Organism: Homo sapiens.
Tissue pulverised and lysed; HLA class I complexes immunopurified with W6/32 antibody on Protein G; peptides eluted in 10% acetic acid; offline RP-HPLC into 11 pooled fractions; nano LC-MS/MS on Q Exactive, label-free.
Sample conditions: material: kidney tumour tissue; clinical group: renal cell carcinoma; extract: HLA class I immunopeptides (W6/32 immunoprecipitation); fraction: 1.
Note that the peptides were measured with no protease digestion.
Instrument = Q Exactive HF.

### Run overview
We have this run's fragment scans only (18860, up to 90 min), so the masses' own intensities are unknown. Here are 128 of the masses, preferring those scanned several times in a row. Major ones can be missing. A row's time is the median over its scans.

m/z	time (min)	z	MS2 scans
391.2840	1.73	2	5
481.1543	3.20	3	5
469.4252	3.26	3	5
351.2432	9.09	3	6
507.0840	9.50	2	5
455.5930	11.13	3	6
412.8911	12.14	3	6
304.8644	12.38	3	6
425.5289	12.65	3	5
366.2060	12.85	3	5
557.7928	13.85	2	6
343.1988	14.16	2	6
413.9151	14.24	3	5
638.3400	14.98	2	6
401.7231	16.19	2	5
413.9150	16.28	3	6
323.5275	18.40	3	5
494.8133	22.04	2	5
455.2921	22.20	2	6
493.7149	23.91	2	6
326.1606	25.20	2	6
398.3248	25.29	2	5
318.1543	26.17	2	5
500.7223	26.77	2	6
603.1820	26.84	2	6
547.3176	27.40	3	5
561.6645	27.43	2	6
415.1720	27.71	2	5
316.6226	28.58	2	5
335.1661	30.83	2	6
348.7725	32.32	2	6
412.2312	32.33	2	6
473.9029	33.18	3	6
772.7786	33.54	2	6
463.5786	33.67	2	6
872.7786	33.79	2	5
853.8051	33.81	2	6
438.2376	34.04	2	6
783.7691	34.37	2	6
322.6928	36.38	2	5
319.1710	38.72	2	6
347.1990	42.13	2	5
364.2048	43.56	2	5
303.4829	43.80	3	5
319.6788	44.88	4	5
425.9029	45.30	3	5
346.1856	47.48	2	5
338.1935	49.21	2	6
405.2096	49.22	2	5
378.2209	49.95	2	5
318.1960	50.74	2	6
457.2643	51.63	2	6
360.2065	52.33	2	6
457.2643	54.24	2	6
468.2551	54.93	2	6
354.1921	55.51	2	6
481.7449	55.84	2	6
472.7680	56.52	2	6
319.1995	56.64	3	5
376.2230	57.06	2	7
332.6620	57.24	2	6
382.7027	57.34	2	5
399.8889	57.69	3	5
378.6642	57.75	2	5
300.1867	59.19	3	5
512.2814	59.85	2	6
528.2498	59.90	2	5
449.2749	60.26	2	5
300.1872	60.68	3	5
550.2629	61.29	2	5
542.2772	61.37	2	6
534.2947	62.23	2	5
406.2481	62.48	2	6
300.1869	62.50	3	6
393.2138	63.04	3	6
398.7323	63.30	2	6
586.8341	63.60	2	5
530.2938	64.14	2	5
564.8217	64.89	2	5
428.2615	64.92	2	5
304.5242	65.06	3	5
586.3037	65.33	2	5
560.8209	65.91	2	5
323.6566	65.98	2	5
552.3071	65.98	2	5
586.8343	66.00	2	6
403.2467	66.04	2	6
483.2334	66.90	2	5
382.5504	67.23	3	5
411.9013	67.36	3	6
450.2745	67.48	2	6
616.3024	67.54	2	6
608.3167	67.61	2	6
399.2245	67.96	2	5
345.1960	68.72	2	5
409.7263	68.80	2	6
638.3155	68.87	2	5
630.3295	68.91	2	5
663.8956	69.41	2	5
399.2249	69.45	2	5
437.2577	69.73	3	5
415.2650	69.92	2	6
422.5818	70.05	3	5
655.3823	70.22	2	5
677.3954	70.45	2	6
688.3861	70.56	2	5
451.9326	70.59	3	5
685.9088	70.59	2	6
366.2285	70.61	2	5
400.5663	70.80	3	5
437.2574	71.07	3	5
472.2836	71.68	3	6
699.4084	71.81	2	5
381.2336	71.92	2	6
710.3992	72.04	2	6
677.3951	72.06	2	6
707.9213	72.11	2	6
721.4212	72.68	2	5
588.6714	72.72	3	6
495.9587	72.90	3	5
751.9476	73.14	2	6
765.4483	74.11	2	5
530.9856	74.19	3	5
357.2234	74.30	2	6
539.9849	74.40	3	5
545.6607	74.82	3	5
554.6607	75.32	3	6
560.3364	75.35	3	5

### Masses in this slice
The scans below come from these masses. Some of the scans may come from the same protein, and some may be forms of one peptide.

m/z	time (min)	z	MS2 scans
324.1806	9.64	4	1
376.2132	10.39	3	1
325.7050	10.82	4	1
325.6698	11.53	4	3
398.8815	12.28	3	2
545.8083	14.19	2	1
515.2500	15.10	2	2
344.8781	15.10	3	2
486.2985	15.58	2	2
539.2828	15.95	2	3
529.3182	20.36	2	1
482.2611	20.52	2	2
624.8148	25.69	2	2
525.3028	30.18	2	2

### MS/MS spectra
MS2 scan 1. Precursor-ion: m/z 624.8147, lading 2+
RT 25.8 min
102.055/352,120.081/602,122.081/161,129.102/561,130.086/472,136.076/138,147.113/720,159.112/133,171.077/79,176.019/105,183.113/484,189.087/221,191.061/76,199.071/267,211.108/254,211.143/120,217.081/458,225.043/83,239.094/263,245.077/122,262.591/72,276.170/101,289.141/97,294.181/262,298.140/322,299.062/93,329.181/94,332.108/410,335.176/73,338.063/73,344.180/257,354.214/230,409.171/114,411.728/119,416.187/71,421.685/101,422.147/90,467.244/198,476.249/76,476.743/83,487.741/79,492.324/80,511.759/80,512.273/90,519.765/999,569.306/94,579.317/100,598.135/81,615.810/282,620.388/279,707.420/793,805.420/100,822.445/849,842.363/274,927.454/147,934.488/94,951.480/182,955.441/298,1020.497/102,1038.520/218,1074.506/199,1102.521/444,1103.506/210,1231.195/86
Proposed sequence: (pyro)-QVSEDSGRLFK 0.99
Interpreted peaks:
102.055/352 immonium E,120.081/602 immonium F,122.081/161 n/a,129.102/561 y1-18,130.086/472 y1-17,136.076/138 n/a,147.113/720 y1,159.112/133 n/a,171.077/79 n/a,176.019/105 n/a,183.113/484 a2,189.087/221 internal SE-28,191.061/76 n/a,199.071/267 internal SE-18,211.108/254 b2,211.143/120 n/a,217.081/458 internal SE,225.043/83 n/a,239.094/263 n/a,245.077/122 internal ED,262.591/72 n/a,276.170/101 y2-18,289.141/97 n/a,294.181/262 y2,298.140/322 b3,299.062/93 n/a,329.181/94 n/a,332.108/410 internal SED,335.176/73 n/a,338.063/73 n/a,344.180/257 n/a,354.214/230 y6^2,409.171/114 b4-18,411.728/119 y7^2,416.187/71 internal DSGR,421.685/101 b8^2,422.147/90 n/a,467.244/198 y8-18^2,476.249/76 y8^2,476.743/83 n/a,487.741/79 n/a,492.324/80 n/a,511.759/80 n/a,512.273/90 n/a,519.765/999 y9^2,569.306/94 n/a,579.317/100 n/a,598.135/81 n/a,615.810/282 prec-18^2,620.388/279 y5,707.420/793 y6,805.420/100 y7-17,822.445/849 y7,842.363/274 b8,927.454/147 a9,934.488/94 n/a,951.480/182 y8,955.441/298 b9,1020.497/102 n/a,1038.520/218 y9,1074.506/199 n/a,1102.521/444 b10,1103.506/210 n/a,1231.195/86 n/a

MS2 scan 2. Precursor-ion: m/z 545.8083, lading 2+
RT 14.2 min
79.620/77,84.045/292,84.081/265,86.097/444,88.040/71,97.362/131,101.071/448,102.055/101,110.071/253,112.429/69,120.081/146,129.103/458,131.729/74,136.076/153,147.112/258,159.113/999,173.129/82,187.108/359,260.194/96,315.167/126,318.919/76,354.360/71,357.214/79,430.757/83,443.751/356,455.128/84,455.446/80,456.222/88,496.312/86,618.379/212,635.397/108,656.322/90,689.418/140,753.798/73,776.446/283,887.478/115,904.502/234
Proposed sequence: SVQSASSAIIK 0.99
Interpreted peaks:
79.620/77 n/a,84.045/292 immonium Q-17,84.081/265 immonium K-17,86.097/444 immonium L/I,88.040/71 n/a,97.362/131 n/a,101.071/448 immonium Q,102.055/101 n/a,110.071/253 n/a,112.429/69 n/a,120.081/146 n/a,129.103/458 y1-18,131.729/74 n/a,136.076/153 n/a,147.112/258 y1,159.113/999 a2,173.129/82 n/a,187.108/359 b2,260.194/96 y2,315.167/126 b3,318.919/76 n/a,354.360/71 n/a,357.214/79 n/a,430.757/83 n/a,443.751/356 y9-18^2,455.128/84 n/a,455.446/80 n/a,456.222/88 n/a,496.312/86 n/a,618.379/212 y6,635.397/108 n/a,656.322/90 n/a,689.418/140 y7,753.798/73 n/a,776.446/283 y8,887.478/115 y9-17,904.502/234 y9

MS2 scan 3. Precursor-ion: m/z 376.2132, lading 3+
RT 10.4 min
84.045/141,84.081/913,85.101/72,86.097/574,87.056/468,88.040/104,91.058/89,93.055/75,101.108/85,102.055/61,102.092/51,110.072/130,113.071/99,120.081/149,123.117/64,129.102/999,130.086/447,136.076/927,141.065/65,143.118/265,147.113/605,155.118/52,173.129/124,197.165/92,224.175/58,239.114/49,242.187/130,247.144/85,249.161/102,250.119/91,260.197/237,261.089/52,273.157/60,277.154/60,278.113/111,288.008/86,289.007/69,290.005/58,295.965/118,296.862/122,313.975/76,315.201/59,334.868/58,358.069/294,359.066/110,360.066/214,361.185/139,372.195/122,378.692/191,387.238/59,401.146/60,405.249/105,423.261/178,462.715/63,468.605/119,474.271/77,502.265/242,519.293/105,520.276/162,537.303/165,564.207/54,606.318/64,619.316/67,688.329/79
Proposed sequence: KIYNANYLK 0.99
Interpreted peaks:
84.045/141 n/a,84.081/913 immonium K-17,85.101/72 n/a,86.097/574 immonium L/I,87.056/468 immonium N,88.040/104 n/a,91.058/89 n/a,93.055/75 n/a,101.108/85 a1,102.055/61 n/a,102.092/51 n/a,110.072/130 n/a,113.071/99 n/a,120.081/149 n/a,123.117/64 n/a,129.102/999 y1-18,130.086/447 y1-17,136.076/927 immonium Y,141.065/65 n/a,143.118/265 n/a,147.113/605 y1,155.118/52 n/a,173.129/124 n/a,197.165/92 n/a,224.175/58 b2-18,239.114/49 n/a,242.187/130 b2,247.144/85 n/a,249.161/102 n/a,250.119/91 n/a,260.197/237 y2,261.089/52 n/a,273.157/60 n/a,277.154/60 n/a,278.113/111 n/a,288.008/86 n/a,289.007/69 n/a,290.005/58 n/a,295.965/118 n/a,296.862/122 n/a,313.975/76 n/a,315.201/59 n/a,334.868/58 n/a,358.069/294 n/a,359.066/110 n/a,360.066/214 n/a,361.185/139 n/a,372.195/122 n/a,378.692/191 n/a,387.238/59 b3-18,401.146/60 n/a,405.249/105 b3,423.261/178 y3,462.715/63 n/a,468.605/119 n/a,474.271/77 n/a,502.265/242 b4-17,519.293/105 b4,520.276/162 y4-17,537.303/165 y4,564.207/54 n/a,606.318/64 n/a,619.316/67 n/a,688.329/79 n/a

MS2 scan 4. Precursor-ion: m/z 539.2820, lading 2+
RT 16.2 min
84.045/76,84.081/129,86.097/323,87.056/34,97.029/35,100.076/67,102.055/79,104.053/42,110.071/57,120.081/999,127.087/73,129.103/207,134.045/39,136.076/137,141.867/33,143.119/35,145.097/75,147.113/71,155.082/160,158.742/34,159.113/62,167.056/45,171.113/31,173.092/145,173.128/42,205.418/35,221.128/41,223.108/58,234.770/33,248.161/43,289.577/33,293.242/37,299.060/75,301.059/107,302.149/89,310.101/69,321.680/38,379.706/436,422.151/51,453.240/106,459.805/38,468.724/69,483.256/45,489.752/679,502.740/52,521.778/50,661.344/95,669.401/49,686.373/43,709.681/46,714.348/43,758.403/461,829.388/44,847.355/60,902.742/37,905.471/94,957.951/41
Proposed sequence: ATFPENAVTK 0.98
Interpreted peaks:
84.045/76 immonium E-18,84.081/129 immonium K-17,86.097/323 n/a,87.056/34 immonium N,97.029/35 n/a,100.076/67 n/a,102.055/79 immonium E,104.053/42 n/a,110.071/57 n/a,120.081/999 immonium F,127.087/73 n/a,129.103/207 y1-18,134.045/39 n/a,136.076/137 n/a,141.867/33 n/a,143.119/35 internal AV-28,145.097/75 a2,147.113/71 y1,155.082/160 b2-18,158.742/34 n/a,159.113/62 n/a,167.056/45 n/a,171.113/31 internal AV,173.092/145 b2,173.128/42 n/a,205.418/35 n/a,221.128/41 n/a,223.108/58 n/a,234.770/33 n/a,248.161/43 y2,289.577/33 n/a,293.242/37 n/a,299.060/75 n/a,301.059/107 n/a,302.149/89 b3-18,310.101/69 n/a,321.680/38 n/a,379.706/436 y7^2,422.151/51 n/a,453.240/106 y8^2,459.805/38 n/a,468.724/69 n/a,483.256/45 n/a,489.752/679 n/a,502.740/52 n/a,521.778/50 n/a,661.344/95 y6,669.401/49 n/a,686.373/43 n/a,709.681/46 n/a,714.348/43 n/a,758.403/461 y7,829.388/44 n/a,847.355/60 n/a,902.742/37 n/a,905.471/94 y8,957.951/41 n/a

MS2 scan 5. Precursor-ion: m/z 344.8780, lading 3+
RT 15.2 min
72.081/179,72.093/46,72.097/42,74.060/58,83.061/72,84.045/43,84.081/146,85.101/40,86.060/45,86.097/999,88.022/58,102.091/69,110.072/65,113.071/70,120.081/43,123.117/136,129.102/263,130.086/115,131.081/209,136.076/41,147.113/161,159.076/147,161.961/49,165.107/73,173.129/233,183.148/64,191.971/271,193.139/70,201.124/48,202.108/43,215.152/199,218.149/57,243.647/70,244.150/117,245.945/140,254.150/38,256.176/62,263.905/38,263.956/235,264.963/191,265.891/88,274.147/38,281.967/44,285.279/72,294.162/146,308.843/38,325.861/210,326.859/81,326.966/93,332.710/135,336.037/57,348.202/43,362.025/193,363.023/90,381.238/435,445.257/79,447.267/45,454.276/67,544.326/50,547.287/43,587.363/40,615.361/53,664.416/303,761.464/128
Proposed sequence: ASLPPLHVAK 0.99
Interpreted peaks:
72.081/179 immonium V,72.093/46 n/a,72.097/42 n/a,74.060/58 y1^2,83.061/72 n/a,84.045/43 n/a,84.081/146 immonium K-17,85.101/40 n/a,86.060/45 n/a,86.097/999 immonium L/I,88.022/58 n/a,102.091/69 n/a,110.072/65 immonium H,113.071/70 n/a,120.081/43 n/a,123.117/136 n/a,129.102/263 y1-18,130.086/115 y1-17,131.081/209 a2,136.076/41 n/a,147.113/161 y1,159.076/147 b2,161.961/49 n/a,165.107/73 n/a,173.129/233 n/a,183.148/64 n/a,191.971/271 n/a,193.139/70 n/a,201.124/48 y2-17,202.108/43 n/a,215.152/199 n/a,218.149/57 y2,243.647/70 n/a,244.150/117 n/a,245.945/140 n/a,254.150/38 b3-18,256.176/62 n/a,263.905/38 n/a,263.956/235 n/a,264.963/191 n/a,265.891/88 n/a,274.147/38 n/a,281.967/44 n/a,285.279/72 n/a,294.162/146 n/a,308.843/38 n/a,325.861/210 n/a,326.859/81 n/a,326.966/93 n/a,332.710/135 y6^2,336.037/57 n/a,348.202/43 internal PLH,362.025/193 n/a,363.023/90 n/a,381.238/435 y7^2,445.257/79 internal PPLH,447.267/45 n/a,454.276/67 y4,544.326/50 internal PPLHV,547.287/43 n/a,587.363/40 n/a,615.361/53 internal PPLHVA,664.416/303 y6,761.464/128 y7

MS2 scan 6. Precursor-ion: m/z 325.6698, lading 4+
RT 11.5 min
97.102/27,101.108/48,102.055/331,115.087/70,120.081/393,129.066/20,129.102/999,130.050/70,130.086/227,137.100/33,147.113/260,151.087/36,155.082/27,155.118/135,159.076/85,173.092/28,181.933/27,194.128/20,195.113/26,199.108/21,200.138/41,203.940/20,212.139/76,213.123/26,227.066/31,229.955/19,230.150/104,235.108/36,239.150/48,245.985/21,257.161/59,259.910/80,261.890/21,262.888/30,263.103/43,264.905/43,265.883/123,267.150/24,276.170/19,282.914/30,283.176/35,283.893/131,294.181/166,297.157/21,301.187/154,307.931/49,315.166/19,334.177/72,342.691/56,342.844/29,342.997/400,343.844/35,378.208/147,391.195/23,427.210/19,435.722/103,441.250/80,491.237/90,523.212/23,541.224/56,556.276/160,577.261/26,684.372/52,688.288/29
Proposed sequence: KTAEDAKDFFK 0.99
Interpreted peaks:
97.102/27 n/a,101.108/48 a1,102.055/331 immonium E,115.087/70 n/a,120.081/393 immonium F,129.066/20 n/a,129.102/999 y1-18,130.050/70 n/a,130.086/227 y1-17,137.100/33 n/a,147.113/260 y1,151.087/36 n/a,155.082/27 n/a,155.118/135 n/a,159.076/85 n/a,173.092/28 n/a,181.933/27 n/a,194.128/20 n/a,195.113/26 n/a,199.108/21 n/a,200.138/41 n/a,203.940/20 n/a,212.139/76 b2-18,213.123/26 b2-17,227.066/31 n/a,229.955/19 n/a,230.150/104 b2,235.108/36 n/a,239.150/48 n/a,245.985/21 n/a,257.161/59 n/a,259.910/80 n/a,261.890/21 n/a,262.888/30 n/a,263.103/43 n/a,264.905/43 n/a,265.883/123 n/a,267.150/24 n/a,276.170/19 y2-18,282.914/30 n/a,283.176/35 b3-18,283.893/131 n/a,294.181/166 y2,297.157/21 n/a,301.187/154 b3,307.931/49 n/a,315.166/19 internal DAK,334.177/72 y5-17^2,342.691/56 y5^2,342.844/29 n/a,342.997/400 n/a,343.844/35 n/a,378.208/147 y6^2,391.195/23 y10^3,427.210/19 y7-17^2,435.722/103 y7^2,441.250/80 y3,491.237/90 y8-18^2,523.212/23 n/a,541.224/56 n/a,556.276/160 y4,577.261/26 n/a,684.372/52 y5,688.288/29 n/a

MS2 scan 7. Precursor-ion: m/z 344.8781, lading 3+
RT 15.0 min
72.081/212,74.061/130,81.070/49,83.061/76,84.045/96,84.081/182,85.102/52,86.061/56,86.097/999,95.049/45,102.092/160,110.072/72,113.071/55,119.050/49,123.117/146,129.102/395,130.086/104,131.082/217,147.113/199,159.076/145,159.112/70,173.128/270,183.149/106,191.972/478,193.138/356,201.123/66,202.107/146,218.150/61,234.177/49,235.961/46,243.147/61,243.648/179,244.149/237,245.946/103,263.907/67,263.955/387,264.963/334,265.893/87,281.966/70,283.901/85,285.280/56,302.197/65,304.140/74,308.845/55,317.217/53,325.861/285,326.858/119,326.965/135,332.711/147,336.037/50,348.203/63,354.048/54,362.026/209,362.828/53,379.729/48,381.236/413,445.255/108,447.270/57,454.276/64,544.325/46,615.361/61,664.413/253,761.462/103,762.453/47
The same precursor as scan 5 and at about the same time. The peaks in common include scan 5's y1, y1^2, y2, y4, y6, y6^2, y7 and y7^2.
Proposed sequence: ASLPPLHVAK 0.99
Interpreted peaks:
72.081/212 immonium V,74.061/130 y1^2,81.070/49 n/a,83.061/76 n/a,84.045/96 n/a,84.081/182 immonium K-17,85.102/52 n/a,86.061/56 n/a,86.097/999 immonium L/I,95.049/45 n/a,102.092/160 n/a,110.072/72 immonium H,113.071/55 n/a,119.050/49 n/a,123.117/146 n/a,129.102/395 y1-18,130.086/104 y1-17,131.082/217 a2,147.113/199 y1,159.076/145 b2,159.112/70 y3^2,173.128/270 n/a,183.149/106 n/a,191.972/478 n/a,193.138/356 n/a,201.123/66 y2-17,202.107/146 n/a,218.150/61 y2,234.177/49 n/a,235.961/46 n/a,243.147/61 n/a,243.648/179 n/a,244.149/237 n/a,245.946/103 n/a,263.907/67 n/a,263.955/387 n/a,264.963/334 n/a,265.893/87 n/a,281.966/70 n/a,283.901/85 n/a,285.280/56 n/a,302.197/65 n/a,304.140/74 n/a,308.845/55 n/a,317.217/53 y3,325.861/285 n/a,326.858/119 n/a,326.965/135 n/a,332.711/147 y6^2,336.037/50 n/a,348.203/63 internal PLH,354.048/54 n/a,362.026/209 n/a,362.828/53 n/a,379.729/48 n/a,381.236/413 y7^2,445.255/108 internal PPLH,447.270/57 internal PLHV,454.276/64 y4,544.325/46 internal PPLHV,615.361/61 internal PPLHVA,664.413/253 y6,761.462/103 y7,762.453/47 n/a

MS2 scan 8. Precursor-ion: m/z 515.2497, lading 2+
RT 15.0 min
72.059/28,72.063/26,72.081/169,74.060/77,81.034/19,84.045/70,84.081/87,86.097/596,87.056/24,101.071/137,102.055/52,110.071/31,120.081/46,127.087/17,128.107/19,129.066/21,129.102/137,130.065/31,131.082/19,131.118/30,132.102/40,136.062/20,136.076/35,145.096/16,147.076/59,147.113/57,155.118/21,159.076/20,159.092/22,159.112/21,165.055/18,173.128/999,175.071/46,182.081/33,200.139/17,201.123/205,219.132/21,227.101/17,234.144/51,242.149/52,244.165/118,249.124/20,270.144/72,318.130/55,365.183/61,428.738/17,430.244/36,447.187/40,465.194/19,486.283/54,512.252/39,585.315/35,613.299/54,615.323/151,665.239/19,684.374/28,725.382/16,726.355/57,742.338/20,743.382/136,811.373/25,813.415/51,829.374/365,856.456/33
Proposed sequence: TVSETFMSK 0.99
Interpreted peaks:
72.059/28 n/a,72.063/26 n/a,72.081/169 immonium V,74.060/77 a1,81.034/19 n/a,84.045/70 immonium E-18,84.081/87 immonium K-17,86.097/596 n/a,87.056/24 n/a,101.071/137 n/a,102.055/52 immonium E,110.071/31 n/a,120.081/46 immonium F,127.087/17 n/a,128.107/19 n/a,129.066/21 n/a,129.102/137 y1-18,130.065/31 n/a,131.082/19 n/a,131.118/30 n/a,132.102/40 n/a,136.062/20 n/a,136.076/35 n/a,145.096/16 n/a,147.076/59 n/a,147.113/57 y1,155.118/21 n/a,159.076/20 n/a,159.092/22 n/a,159.112/21 n/a,165.055/18 n/a,173.128/999 a2,175.071/46 n/a,182.081/33 n/a,200.139/17 n/a,201.123/205 b2,219.132/21 n/a,227.101/17 n/a,234.144/51 y2,242.149/52 n/a,244.165/118 n/a,249.124/20 internal TF,270.144/72 b3-18,318.130/55 internal SET,365.183/61 y3,428.738/17 n/a,430.244/36 n/a,447.187/40 n/a,465.194/19 internal SETF,486.283/54 n/a,512.252/39 y4,585.315/35 n/a,613.299/54 y5,615.323/151 n/a,665.239/19 n/a,684.374/28 n/a,725.382/16 n/a,726.355/57 n/a,742.338/20 y6,743.382/136 n/a,811.373/25 n/a,813.415/51 n/a,829.374/365 y7,856.456/33 n/a

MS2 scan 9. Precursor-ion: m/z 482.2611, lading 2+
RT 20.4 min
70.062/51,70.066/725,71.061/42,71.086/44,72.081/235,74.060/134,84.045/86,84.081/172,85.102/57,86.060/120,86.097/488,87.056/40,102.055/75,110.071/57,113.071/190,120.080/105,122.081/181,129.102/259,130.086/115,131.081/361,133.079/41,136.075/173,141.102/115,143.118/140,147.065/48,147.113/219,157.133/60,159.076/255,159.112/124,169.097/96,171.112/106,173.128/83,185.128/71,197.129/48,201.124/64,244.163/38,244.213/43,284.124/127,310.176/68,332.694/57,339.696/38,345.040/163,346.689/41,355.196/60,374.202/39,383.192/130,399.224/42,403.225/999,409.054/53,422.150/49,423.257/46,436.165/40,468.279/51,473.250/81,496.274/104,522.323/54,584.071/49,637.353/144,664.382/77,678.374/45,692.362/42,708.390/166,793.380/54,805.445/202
Proposed sequence: GTPADVLYK 0.99
Interpreted peaks:
70.062/51 n/a,70.066/725 immonium P,71.061/42 n/a,71.086/44 n/a,72.081/235 immonium V,74.060/134 immonium T,84.045/86 n/a,84.081/172 immonium K-17,85.102/57 n/a,86.060/120 n/a,86.097/488 immonium L/I,87.056/40 n/a,102.055/75 n/a,110.071/57 n/a,113.071/190 n/a,120.080/105 n/a,122.081/181 n/a,129.102/259 y1-18,130.086/115 y1-17,131.081/361 a2,133.079/41 n/a,136.075/173 immonium Y,141.102/115 internal PA-28,143.118/140 n/a,147.065/48 n/a,147.113/219 y1,157.133/60 n/a,159.076/255 b2,159.112/124 n/a,169.097/96 internal PA,171.112/106 n/a,173.128/83 n/a,185.128/71 n/a,197.129/48 n/a,201.124/64 n/a,244.163/38 n/a,244.213/43 n/a,284.124/127 internal PAD,310.176/68 y2,332.694/57 n/a,339.696/38 n/a,345.040/163 n/a,346.689/41 n/a,355.196/60 n/a,374.202/39 n/a,383.192/130 internal PADV,399.224/42 internal ADVL,403.225/999 y7^2,409.054/53 n/a,422.150/49 n/a,423.257/46 y3,436.165/40 n/a,468.279/51 n/a,473.250/81 prec-18^2,496.274/104 internal PADVL,522.323/54 y4,584.071/49 n/a,637.353/144 y5,664.382/77 n/a,678.374/45 n/a,692.362/42 n/a,708.390/166 y6,793.380/54 n/a,805.445/202 y7

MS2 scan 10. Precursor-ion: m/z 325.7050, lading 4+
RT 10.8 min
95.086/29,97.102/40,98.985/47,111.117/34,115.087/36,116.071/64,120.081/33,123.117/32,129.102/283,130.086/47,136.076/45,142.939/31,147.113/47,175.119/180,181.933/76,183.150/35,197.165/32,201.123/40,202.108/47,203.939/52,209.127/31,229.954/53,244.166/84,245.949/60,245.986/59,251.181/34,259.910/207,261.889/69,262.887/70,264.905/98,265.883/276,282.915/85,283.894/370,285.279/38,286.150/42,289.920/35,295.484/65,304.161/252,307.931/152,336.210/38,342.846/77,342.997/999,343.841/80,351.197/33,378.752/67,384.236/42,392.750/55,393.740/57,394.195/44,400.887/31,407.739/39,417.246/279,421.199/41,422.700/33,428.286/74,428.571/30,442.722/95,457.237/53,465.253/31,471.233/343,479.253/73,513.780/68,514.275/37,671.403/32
Proposed sequence: KVISKDLVIER 0.99
Interpreted peaks:
95.086/29 n/a,97.102/40 n/a,98.985/47 n/a,111.117/34 n/a,115.087/36 n/a,116.071/64 n/a,120.081/33 n/a,123.117/32 n/a,129.102/283 n/a,130.086/47 n/a,136.076/45 n/a,142.939/31 n/a,147.113/47 n/a,175.119/180 y1,181.933/76 n/a,183.150/35 n/a,197.165/32 n/a,201.123/40 n/a,202.108/47 n/a,203.939/52 n/a,209.127/31 y3^2,229.954/53 n/a,244.166/84 n/a,245.949/60 n/a,245.986/59 n/a,251.181/34 n/a,259.910/207 n/a,261.889/69 n/a,262.887/70 n/a,264.905/98 n/a,265.883/276 n/a,282.915/85 n/a,283.894/370 n/a,285.279/38 n/a,286.150/42 y2-18,289.920/35 n/a,295.484/65 n/a,304.161/252 y2,307.931/152 n/a,336.210/38 b6^2,342.846/77 n/a,342.997/999 n/a,343.841/80 n/a,351.197/33 n/a,378.752/67 n/a,384.236/42 b7-17^2,392.750/55 b7^2,393.740/57 n/a,394.195/44 n/a,400.887/31 n/a,407.739/39 n/a,417.246/279 y3,421.199/41 n/a,422.700/33 n/a,428.286/74 b4,428.571/30 n/a,442.722/95 n/a,457.237/53 n/a,465.253/31 n/a,471.233/343 n/a,479.253/73 n/a,513.780/68 n/a,514.275/37 n/a,671.403/32 b6

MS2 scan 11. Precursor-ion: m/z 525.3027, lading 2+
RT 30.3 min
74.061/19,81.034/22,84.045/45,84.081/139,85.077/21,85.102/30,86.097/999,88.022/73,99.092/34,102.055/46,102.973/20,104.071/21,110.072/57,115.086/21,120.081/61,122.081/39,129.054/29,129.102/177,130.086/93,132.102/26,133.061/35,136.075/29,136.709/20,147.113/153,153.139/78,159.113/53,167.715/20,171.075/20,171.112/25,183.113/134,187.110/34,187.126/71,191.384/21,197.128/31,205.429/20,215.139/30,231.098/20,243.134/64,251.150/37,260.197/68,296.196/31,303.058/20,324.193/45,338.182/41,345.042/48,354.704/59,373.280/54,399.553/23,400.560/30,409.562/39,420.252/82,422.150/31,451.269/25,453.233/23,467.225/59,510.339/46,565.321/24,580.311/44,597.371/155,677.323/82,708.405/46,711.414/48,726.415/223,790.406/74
Proposed sequence: (pyro)-QVIESHLLK 0.99
Interpreted peaks:
74.061/19 n/a,81.034/22 n/a,84.045/45 a1,84.081/139 immonium K-17,85.077/21 n/a,85.102/30 n/a,86.097/999 immonium L/I,88.022/73 n/a,99.092/34 n/a,102.055/46 immonium E,102.973/20 n/a,104.071/21 n/a,110.072/57 immonium H,115.086/21 n/a,120.081/61 n/a,122.081/39 n/a,129.054/29 n/a,129.102/177 y1-18,130.086/93 y1-17,132.102/26 n/a,133.061/35 n/a,136.075/29 n/a,136.709/20 n/a,147.113/153 y1,153.139/78 n/a,159.113/53 n/a,167.715/20 n/a,171.075/20 n/a,171.112/25 n/a,183.113/134 a2,187.110/34 n/a,187.126/71 n/a,191.384/21 n/a,197.128/31 n/a,205.429/20 n/a,215.139/30 internal IE-28,231.098/20 n/a,243.134/64 internal IE,251.150/37 internal HL,260.197/68 y2,296.196/31 a3,303.058/20 n/a,324.193/45 b3,338.182/41 internal SHL,345.042/48 n/a,354.704/59 y6-18^2,373.280/54 y3,399.553/23 n/a,400.560/30 n/a,409.562/39 n/a,420.252/82 y7^2,422.150/31 n/a,451.269/25 n/a,453.233/23 b4,467.225/59 internal IESH,510.339/46 y4,565.321/24 n/a,580.311/44 n/a,597.371/155 y5,677.323/82 b6,708.405/46 y6-18,711.414/48 n/a,726.415/223 y6,790.406/74 b7

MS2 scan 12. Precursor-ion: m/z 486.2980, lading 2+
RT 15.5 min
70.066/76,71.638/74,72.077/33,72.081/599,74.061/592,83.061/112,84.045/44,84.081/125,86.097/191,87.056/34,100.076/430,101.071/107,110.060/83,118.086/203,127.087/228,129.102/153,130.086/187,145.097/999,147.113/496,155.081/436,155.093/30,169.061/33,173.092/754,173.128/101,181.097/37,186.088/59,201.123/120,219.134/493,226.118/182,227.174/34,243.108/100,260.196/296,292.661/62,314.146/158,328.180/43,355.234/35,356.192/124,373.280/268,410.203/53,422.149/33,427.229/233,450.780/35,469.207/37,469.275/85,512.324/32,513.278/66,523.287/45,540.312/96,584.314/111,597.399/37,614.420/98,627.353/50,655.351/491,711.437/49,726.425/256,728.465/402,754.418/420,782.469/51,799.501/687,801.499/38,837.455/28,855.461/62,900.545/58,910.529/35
Proposed sequence: ATPNSKILK 0.95
Interpreted peaks:
70.066/76 immonium P,71.638/74 n/a,72.077/33 n/a,72.081/599 n/a,74.061/592 immonium T,83.061/112 n/a,84.045/44 n/a,84.081/125 immonium K-17,86.097/191 immonium L/I,87.056/34 immonium N,100.076/430 n/a,101.071/107 n/a,110.060/83 n/a,118.086/203 n/a,127.087/228 n/a,129.102/153 y1-18,130.086/187 y1-17,145.097/999 a2,147.113/496 y1,155.081/436 b2-18,155.093/30 n/a,169.061/33 n/a,173.092/754 b2,173.128/101 n/a,181.097/37 n/a,186.088/59 n/a,201.123/120 n/a,219.134/493 n/a,226.118/182 n/a,227.174/34 n/a,243.108/100 n/a,260.196/296 y2,292.661/62 n/a,314.146/158 n/a,328.180/43 n/a,355.234/35 n/a,356.192/124 n/a,373.280/268 y3,410.203/53 n/a,422.149/33 n/a,427.229/233 internal PNSK,450.780/35 y8^2,469.207/37 n/a,469.275/85 n/a,512.324/32 n/a,513.278/66 n/a,523.287/45 n/a,540.312/96 internal PNSKI,584.314/111 n/a,597.399/37 n/a,614.420/98 n/a,627.353/50 n/a,655.351/491 n/a,711.437/49 n/a,726.425/256 n/a,728.465/402 n/a,754.418/420 n/a,782.469/51 y7-17,799.501/687 y7,801.499/38 n/a,837.455/28 n/a,855.461/62 n/a,900.545/58 y8,910.529/35 n/a

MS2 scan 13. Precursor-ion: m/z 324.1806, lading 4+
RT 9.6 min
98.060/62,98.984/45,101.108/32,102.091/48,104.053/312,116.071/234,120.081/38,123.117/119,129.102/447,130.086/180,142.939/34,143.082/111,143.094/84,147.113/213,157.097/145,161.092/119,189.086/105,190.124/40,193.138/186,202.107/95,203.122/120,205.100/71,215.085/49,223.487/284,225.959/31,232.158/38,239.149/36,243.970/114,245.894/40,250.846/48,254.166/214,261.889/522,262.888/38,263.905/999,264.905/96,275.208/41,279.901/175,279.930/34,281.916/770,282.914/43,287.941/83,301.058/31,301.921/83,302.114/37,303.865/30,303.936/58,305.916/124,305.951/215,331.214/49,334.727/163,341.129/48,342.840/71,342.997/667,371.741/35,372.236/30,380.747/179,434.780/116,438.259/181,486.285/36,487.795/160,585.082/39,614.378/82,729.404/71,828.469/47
Proposed sequence: STMVDVRVMKK 0.99
Interpreted peaks:
98.060/62 n/a,98.984/45 n/a,101.108/32 immonium K,102.091/48 n/a,104.053/312 immonium M,116.071/234 n/a,120.081/38 n/a,123.117/119 n/a,129.102/447 y1-18,130.086/180 y1-17,142.939/34 n/a,143.082/111 n/a,143.094/84 n/a,147.113/213 y1,157.097/145 n/a,161.092/119 a2,189.086/105 b2,190.124/40 n/a,193.138/186 n/a,202.107/95 n/a,203.122/120 n/a,205.100/71 n/a,215.085/49 n/a,223.487/284 n/a,225.959/31 n/a,232.158/38 n/a,239.149/36 n/a,243.970/114 n/a,245.894/40 n/a,250.846/48 n/a,254.166/214 y6^3,261.889/522 n/a,262.888/38 n/a,263.905/999 n/a,264.905/96 n/a,275.208/41 y2,279.901/175 n/a,279.930/34 n/a,281.916/770 n/a,282.914/43 n/a,287.941/83 n/a,301.058/31 n/a,301.921/83 n/a,302.114/37 b3-18,303.865/30 n/a,303.936/58 n/a,305.916/124 n/a,305.951/215 n/a,331.214/49 y5^2,334.727/163 n/a,341.129/48 n/a,342.840/71 n/a,342.997/667 n/a,371.741/35 n/a,372.236/30 y6-17^2,380.747/179 y6^2,434.780/116 n/a,438.259/181 y7^2,486.285/36 internal VRVM,487.795/160 y8^2,585.082/39 n/a,614.378/82 n/a,729.404/71 n/a,828.469/47 n/a

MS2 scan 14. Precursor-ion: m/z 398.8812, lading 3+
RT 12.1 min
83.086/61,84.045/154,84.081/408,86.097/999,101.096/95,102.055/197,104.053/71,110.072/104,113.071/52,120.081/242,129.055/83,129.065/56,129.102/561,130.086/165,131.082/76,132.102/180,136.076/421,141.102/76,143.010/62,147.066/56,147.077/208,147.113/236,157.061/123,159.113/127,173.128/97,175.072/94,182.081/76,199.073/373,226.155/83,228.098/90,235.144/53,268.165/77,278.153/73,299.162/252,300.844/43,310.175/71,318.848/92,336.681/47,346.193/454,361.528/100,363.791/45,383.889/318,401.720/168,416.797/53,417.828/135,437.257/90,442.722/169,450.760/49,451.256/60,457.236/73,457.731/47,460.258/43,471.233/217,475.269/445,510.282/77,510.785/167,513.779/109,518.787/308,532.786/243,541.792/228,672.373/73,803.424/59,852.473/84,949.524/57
Proposed sequence: SSAPTARVFMK 0.99
Interpreted peaks:
83.086/61 n/a,84.045/154 n/a,84.081/408 immonium K-17,86.097/999 n/a,101.096/95 n/a,102.055/197 n/a,104.053/71 immonium M,110.072/104 n/a,113.071/52 n/a,120.081/242 immonium F,129.055/83 n/a,129.065/56 n/a,129.102/561 y1-18,130.086/165 y1-17,131.082/76 n/a,132.102/180 n/a,136.076/421 n/a,141.102/76 n/a,143.010/62 n/a,147.066/56 n/a,147.077/208 a2,147.113/236 y1,157.061/123 b2-18,159.113/127 n/a,173.128/97 n/a,175.072/94 b2,182.081/76 n/a,199.073/373 n/a,226.155/83 n/a,228.098/90 b3-18,235.144/53 n/a,268.165/77 n/a,278.153/73 y2,299.162/252 n/a,300.844/43 n/a,310.175/71 n/a,318.848/92 n/a,336.681/47 n/a,346.193/454 n/a,361.528/100 n/a,363.791/45 n/a,383.889/318 n/a,401.720/168 n/a,416.797/53 n/a,417.828/135 n/a,437.257/90 n/a,442.722/169 n/a,450.760/49 n/a,451.256/60 n/a,457.236/73 n/a,457.731/47 n/a,460.258/43 n/a,471.233/217 n/a,475.269/445 y8^2,510.282/77 n/a,510.785/167 y9^2,513.779/109 n/a,518.787/308 n/a,532.786/243 n/a,541.792/228 n/a,672.373/73 n/a,803.424/59 n/a,852.473/84 y7,949.524/57 y8

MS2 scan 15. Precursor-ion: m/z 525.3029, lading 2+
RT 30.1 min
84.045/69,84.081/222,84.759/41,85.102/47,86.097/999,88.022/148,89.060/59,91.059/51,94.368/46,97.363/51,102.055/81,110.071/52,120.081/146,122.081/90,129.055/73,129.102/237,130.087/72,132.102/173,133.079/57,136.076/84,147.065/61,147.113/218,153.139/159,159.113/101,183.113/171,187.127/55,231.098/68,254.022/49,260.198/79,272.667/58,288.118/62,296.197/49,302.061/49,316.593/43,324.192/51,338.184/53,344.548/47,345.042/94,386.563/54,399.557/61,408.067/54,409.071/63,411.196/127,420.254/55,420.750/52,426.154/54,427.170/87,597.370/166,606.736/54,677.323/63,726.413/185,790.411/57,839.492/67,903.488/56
The same precursor as scan 11 and at about the same time. The peaks in common include scan 11's b3, b6, b7, y1, y2, y5, y6 and y7^2.
Proposed sequence: (pyro)-QVIESHLLK 0.99
Interpreted peaks:
84.045/69 a1,84.081/222 immonium K-17,84.759/41 n/a,85.102/47 n/a,86.097/999 immonium L/I,88.022/148 n/a,89.060/59 n/a,91.059/51 n/a,94.368/46 n/a,97.363/51 n/a,102.055/81 immonium E,110.071/52 immonium H,120.081/146 n/a,122.081/90 n/a,129.055/73 n/a,129.102/237 y1-18,130.087/72 y1-17,132.102/173 n/a,133.079/57 n/a,136.076/84 n/a,147.065/61 n/a,147.113/218 y1,153.139/159 n/a,159.113/101 n/a,183.113/171 a2,187.127/55 n/a,231.098/68 n/a,254.022/49 n/a,260.198/79 y2,272.667/58 n/a,288.118/62 n/a,296.197/49 a3,302.061/49 n/a,316.593/43 n/a,324.192/51 b3,338.184/53 internal SHL,344.548/47 n/a,345.042/94 n/a,386.563/54 n/a,399.557/61 n/a,408.067/54 n/a,409.071/63 n/a,411.196/127 n/a,420.254/55 y7^2,420.750/52 n/a,426.154/54 n/a,427.170/87 n/a,597.370/166 y5,606.736/54 n/a,677.323/63 b6,726.413/185 y6,790.411/57 b7,839.492/67 y7,903.488/56 b8

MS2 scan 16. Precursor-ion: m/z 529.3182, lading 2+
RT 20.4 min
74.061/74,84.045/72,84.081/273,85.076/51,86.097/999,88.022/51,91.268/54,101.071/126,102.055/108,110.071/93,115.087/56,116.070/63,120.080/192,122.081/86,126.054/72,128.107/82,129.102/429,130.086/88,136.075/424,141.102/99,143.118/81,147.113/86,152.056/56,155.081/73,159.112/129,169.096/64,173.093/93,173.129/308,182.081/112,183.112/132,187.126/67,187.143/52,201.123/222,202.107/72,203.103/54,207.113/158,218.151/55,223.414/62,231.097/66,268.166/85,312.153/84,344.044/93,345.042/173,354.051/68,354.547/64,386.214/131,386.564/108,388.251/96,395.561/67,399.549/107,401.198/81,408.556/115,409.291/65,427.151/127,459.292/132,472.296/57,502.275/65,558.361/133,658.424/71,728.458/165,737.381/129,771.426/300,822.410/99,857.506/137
Proposed sequence: VTEAVVAGIAK 0.99
Interpreted peaks:
74.061/74 immonium T,84.045/72 immonium E-18,84.081/273 immonium K-17,85.076/51 n/a,86.097/999 immonium L/I,88.022/51 n/a,91.268/54 n/a,101.071/126 n/a,102.055/108 immonium E,110.071/93 n/a,115.087/56 n/a,116.070/63 n/a,120.080/192 n/a,122.081/86 n/a,126.054/72 n/a,128.107/82 n/a,129.102/429 y1-18,130.086/88 y1-17,136.075/424 n/a,141.102/99 n/a,143.118/81 n/a,147.113/86 y1,152.056/56 n/a,155.081/73 n/a,159.112/129 n/a,169.096/64 n/a,173.093/93 n/a,173.129/308 a2,182.081/112 n/a,183.112/132 b2-18,187.126/67 n/a,187.143/52 n/a,201.123/222 b2,202.107/72 n/a,203.103/54 n/a,207.113/158 n/a,218.151/55 y2,223.414/62 n/a,231.097/66 n/a,268.166/85 n/a,312.153/84 b3-18,344.044/93 n/a,345.042/173 n/a,354.051/68 n/a,354.547/64 n/a,386.214/131 n/a,386.564/108 n/a,388.251/96 y4,395.561/67 n/a,399.549/107 n/a,401.198/81 b4,408.556/115 n/a,409.291/65 n/a,427.151/127 n/a,459.292/132 y5,472.296/57 n/a,502.275/65 n/a,558.361/133 y6,658.424/71 n/a,728.458/165 y8,737.381/129 n/a,771.426/300 n/a,822.410/99 n/a,857.506/137 y9

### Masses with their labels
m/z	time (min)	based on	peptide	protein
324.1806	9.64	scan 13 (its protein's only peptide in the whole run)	STMVDVRVMKK	ATRX (rests on one peptide)
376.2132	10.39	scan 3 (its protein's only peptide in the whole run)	KIYNANYLK	FAM216A (rests on one peptide)
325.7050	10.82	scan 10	KVISKDLVIER	PRRC2C
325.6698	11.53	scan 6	KTAEDAKDFFK	PFDN5
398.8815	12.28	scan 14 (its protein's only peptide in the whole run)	SSAPTARVFMK	PRPF6 (rests on one peptide)
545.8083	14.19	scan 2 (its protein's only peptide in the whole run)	SVQSASSAIIK	ZNF532 (rests on one peptide)
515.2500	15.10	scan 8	TVSETFMSK	SRGAP2 (or a close relative)
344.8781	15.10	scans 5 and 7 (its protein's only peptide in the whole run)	ASLPPLHVAK	DCTN1 (rests on one peptide)
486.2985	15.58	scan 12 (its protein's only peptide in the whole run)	ATPNSKILK	KIF4A (or a close relative) (rests on one peptide)
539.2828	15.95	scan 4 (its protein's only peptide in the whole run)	ATFPENAVTK	ANK1 (rests on one peptide)
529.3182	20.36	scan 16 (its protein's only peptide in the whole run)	VTEAVVAGIAK	GART (rests on one peptide)
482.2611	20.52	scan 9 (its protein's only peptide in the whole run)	GTPADVLYK	NCOR2 (rests on one peptide)
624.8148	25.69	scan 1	(pyro)-QVSEDSGRLFK	SRGAP2 (or a close relative)
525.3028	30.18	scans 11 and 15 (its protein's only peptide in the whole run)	(pyro)-QVIESHLLK	ANKRA2 (rests on one peptide)

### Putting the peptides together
- Scans 1 and 8: 2 peptides of SLIT-ROBO Rho GTPase-activating protein 2 (SRGAP2, O75044). These scans cover residues 130-140 and 425-433 of its 1071 residues. Each could also come from a close relative.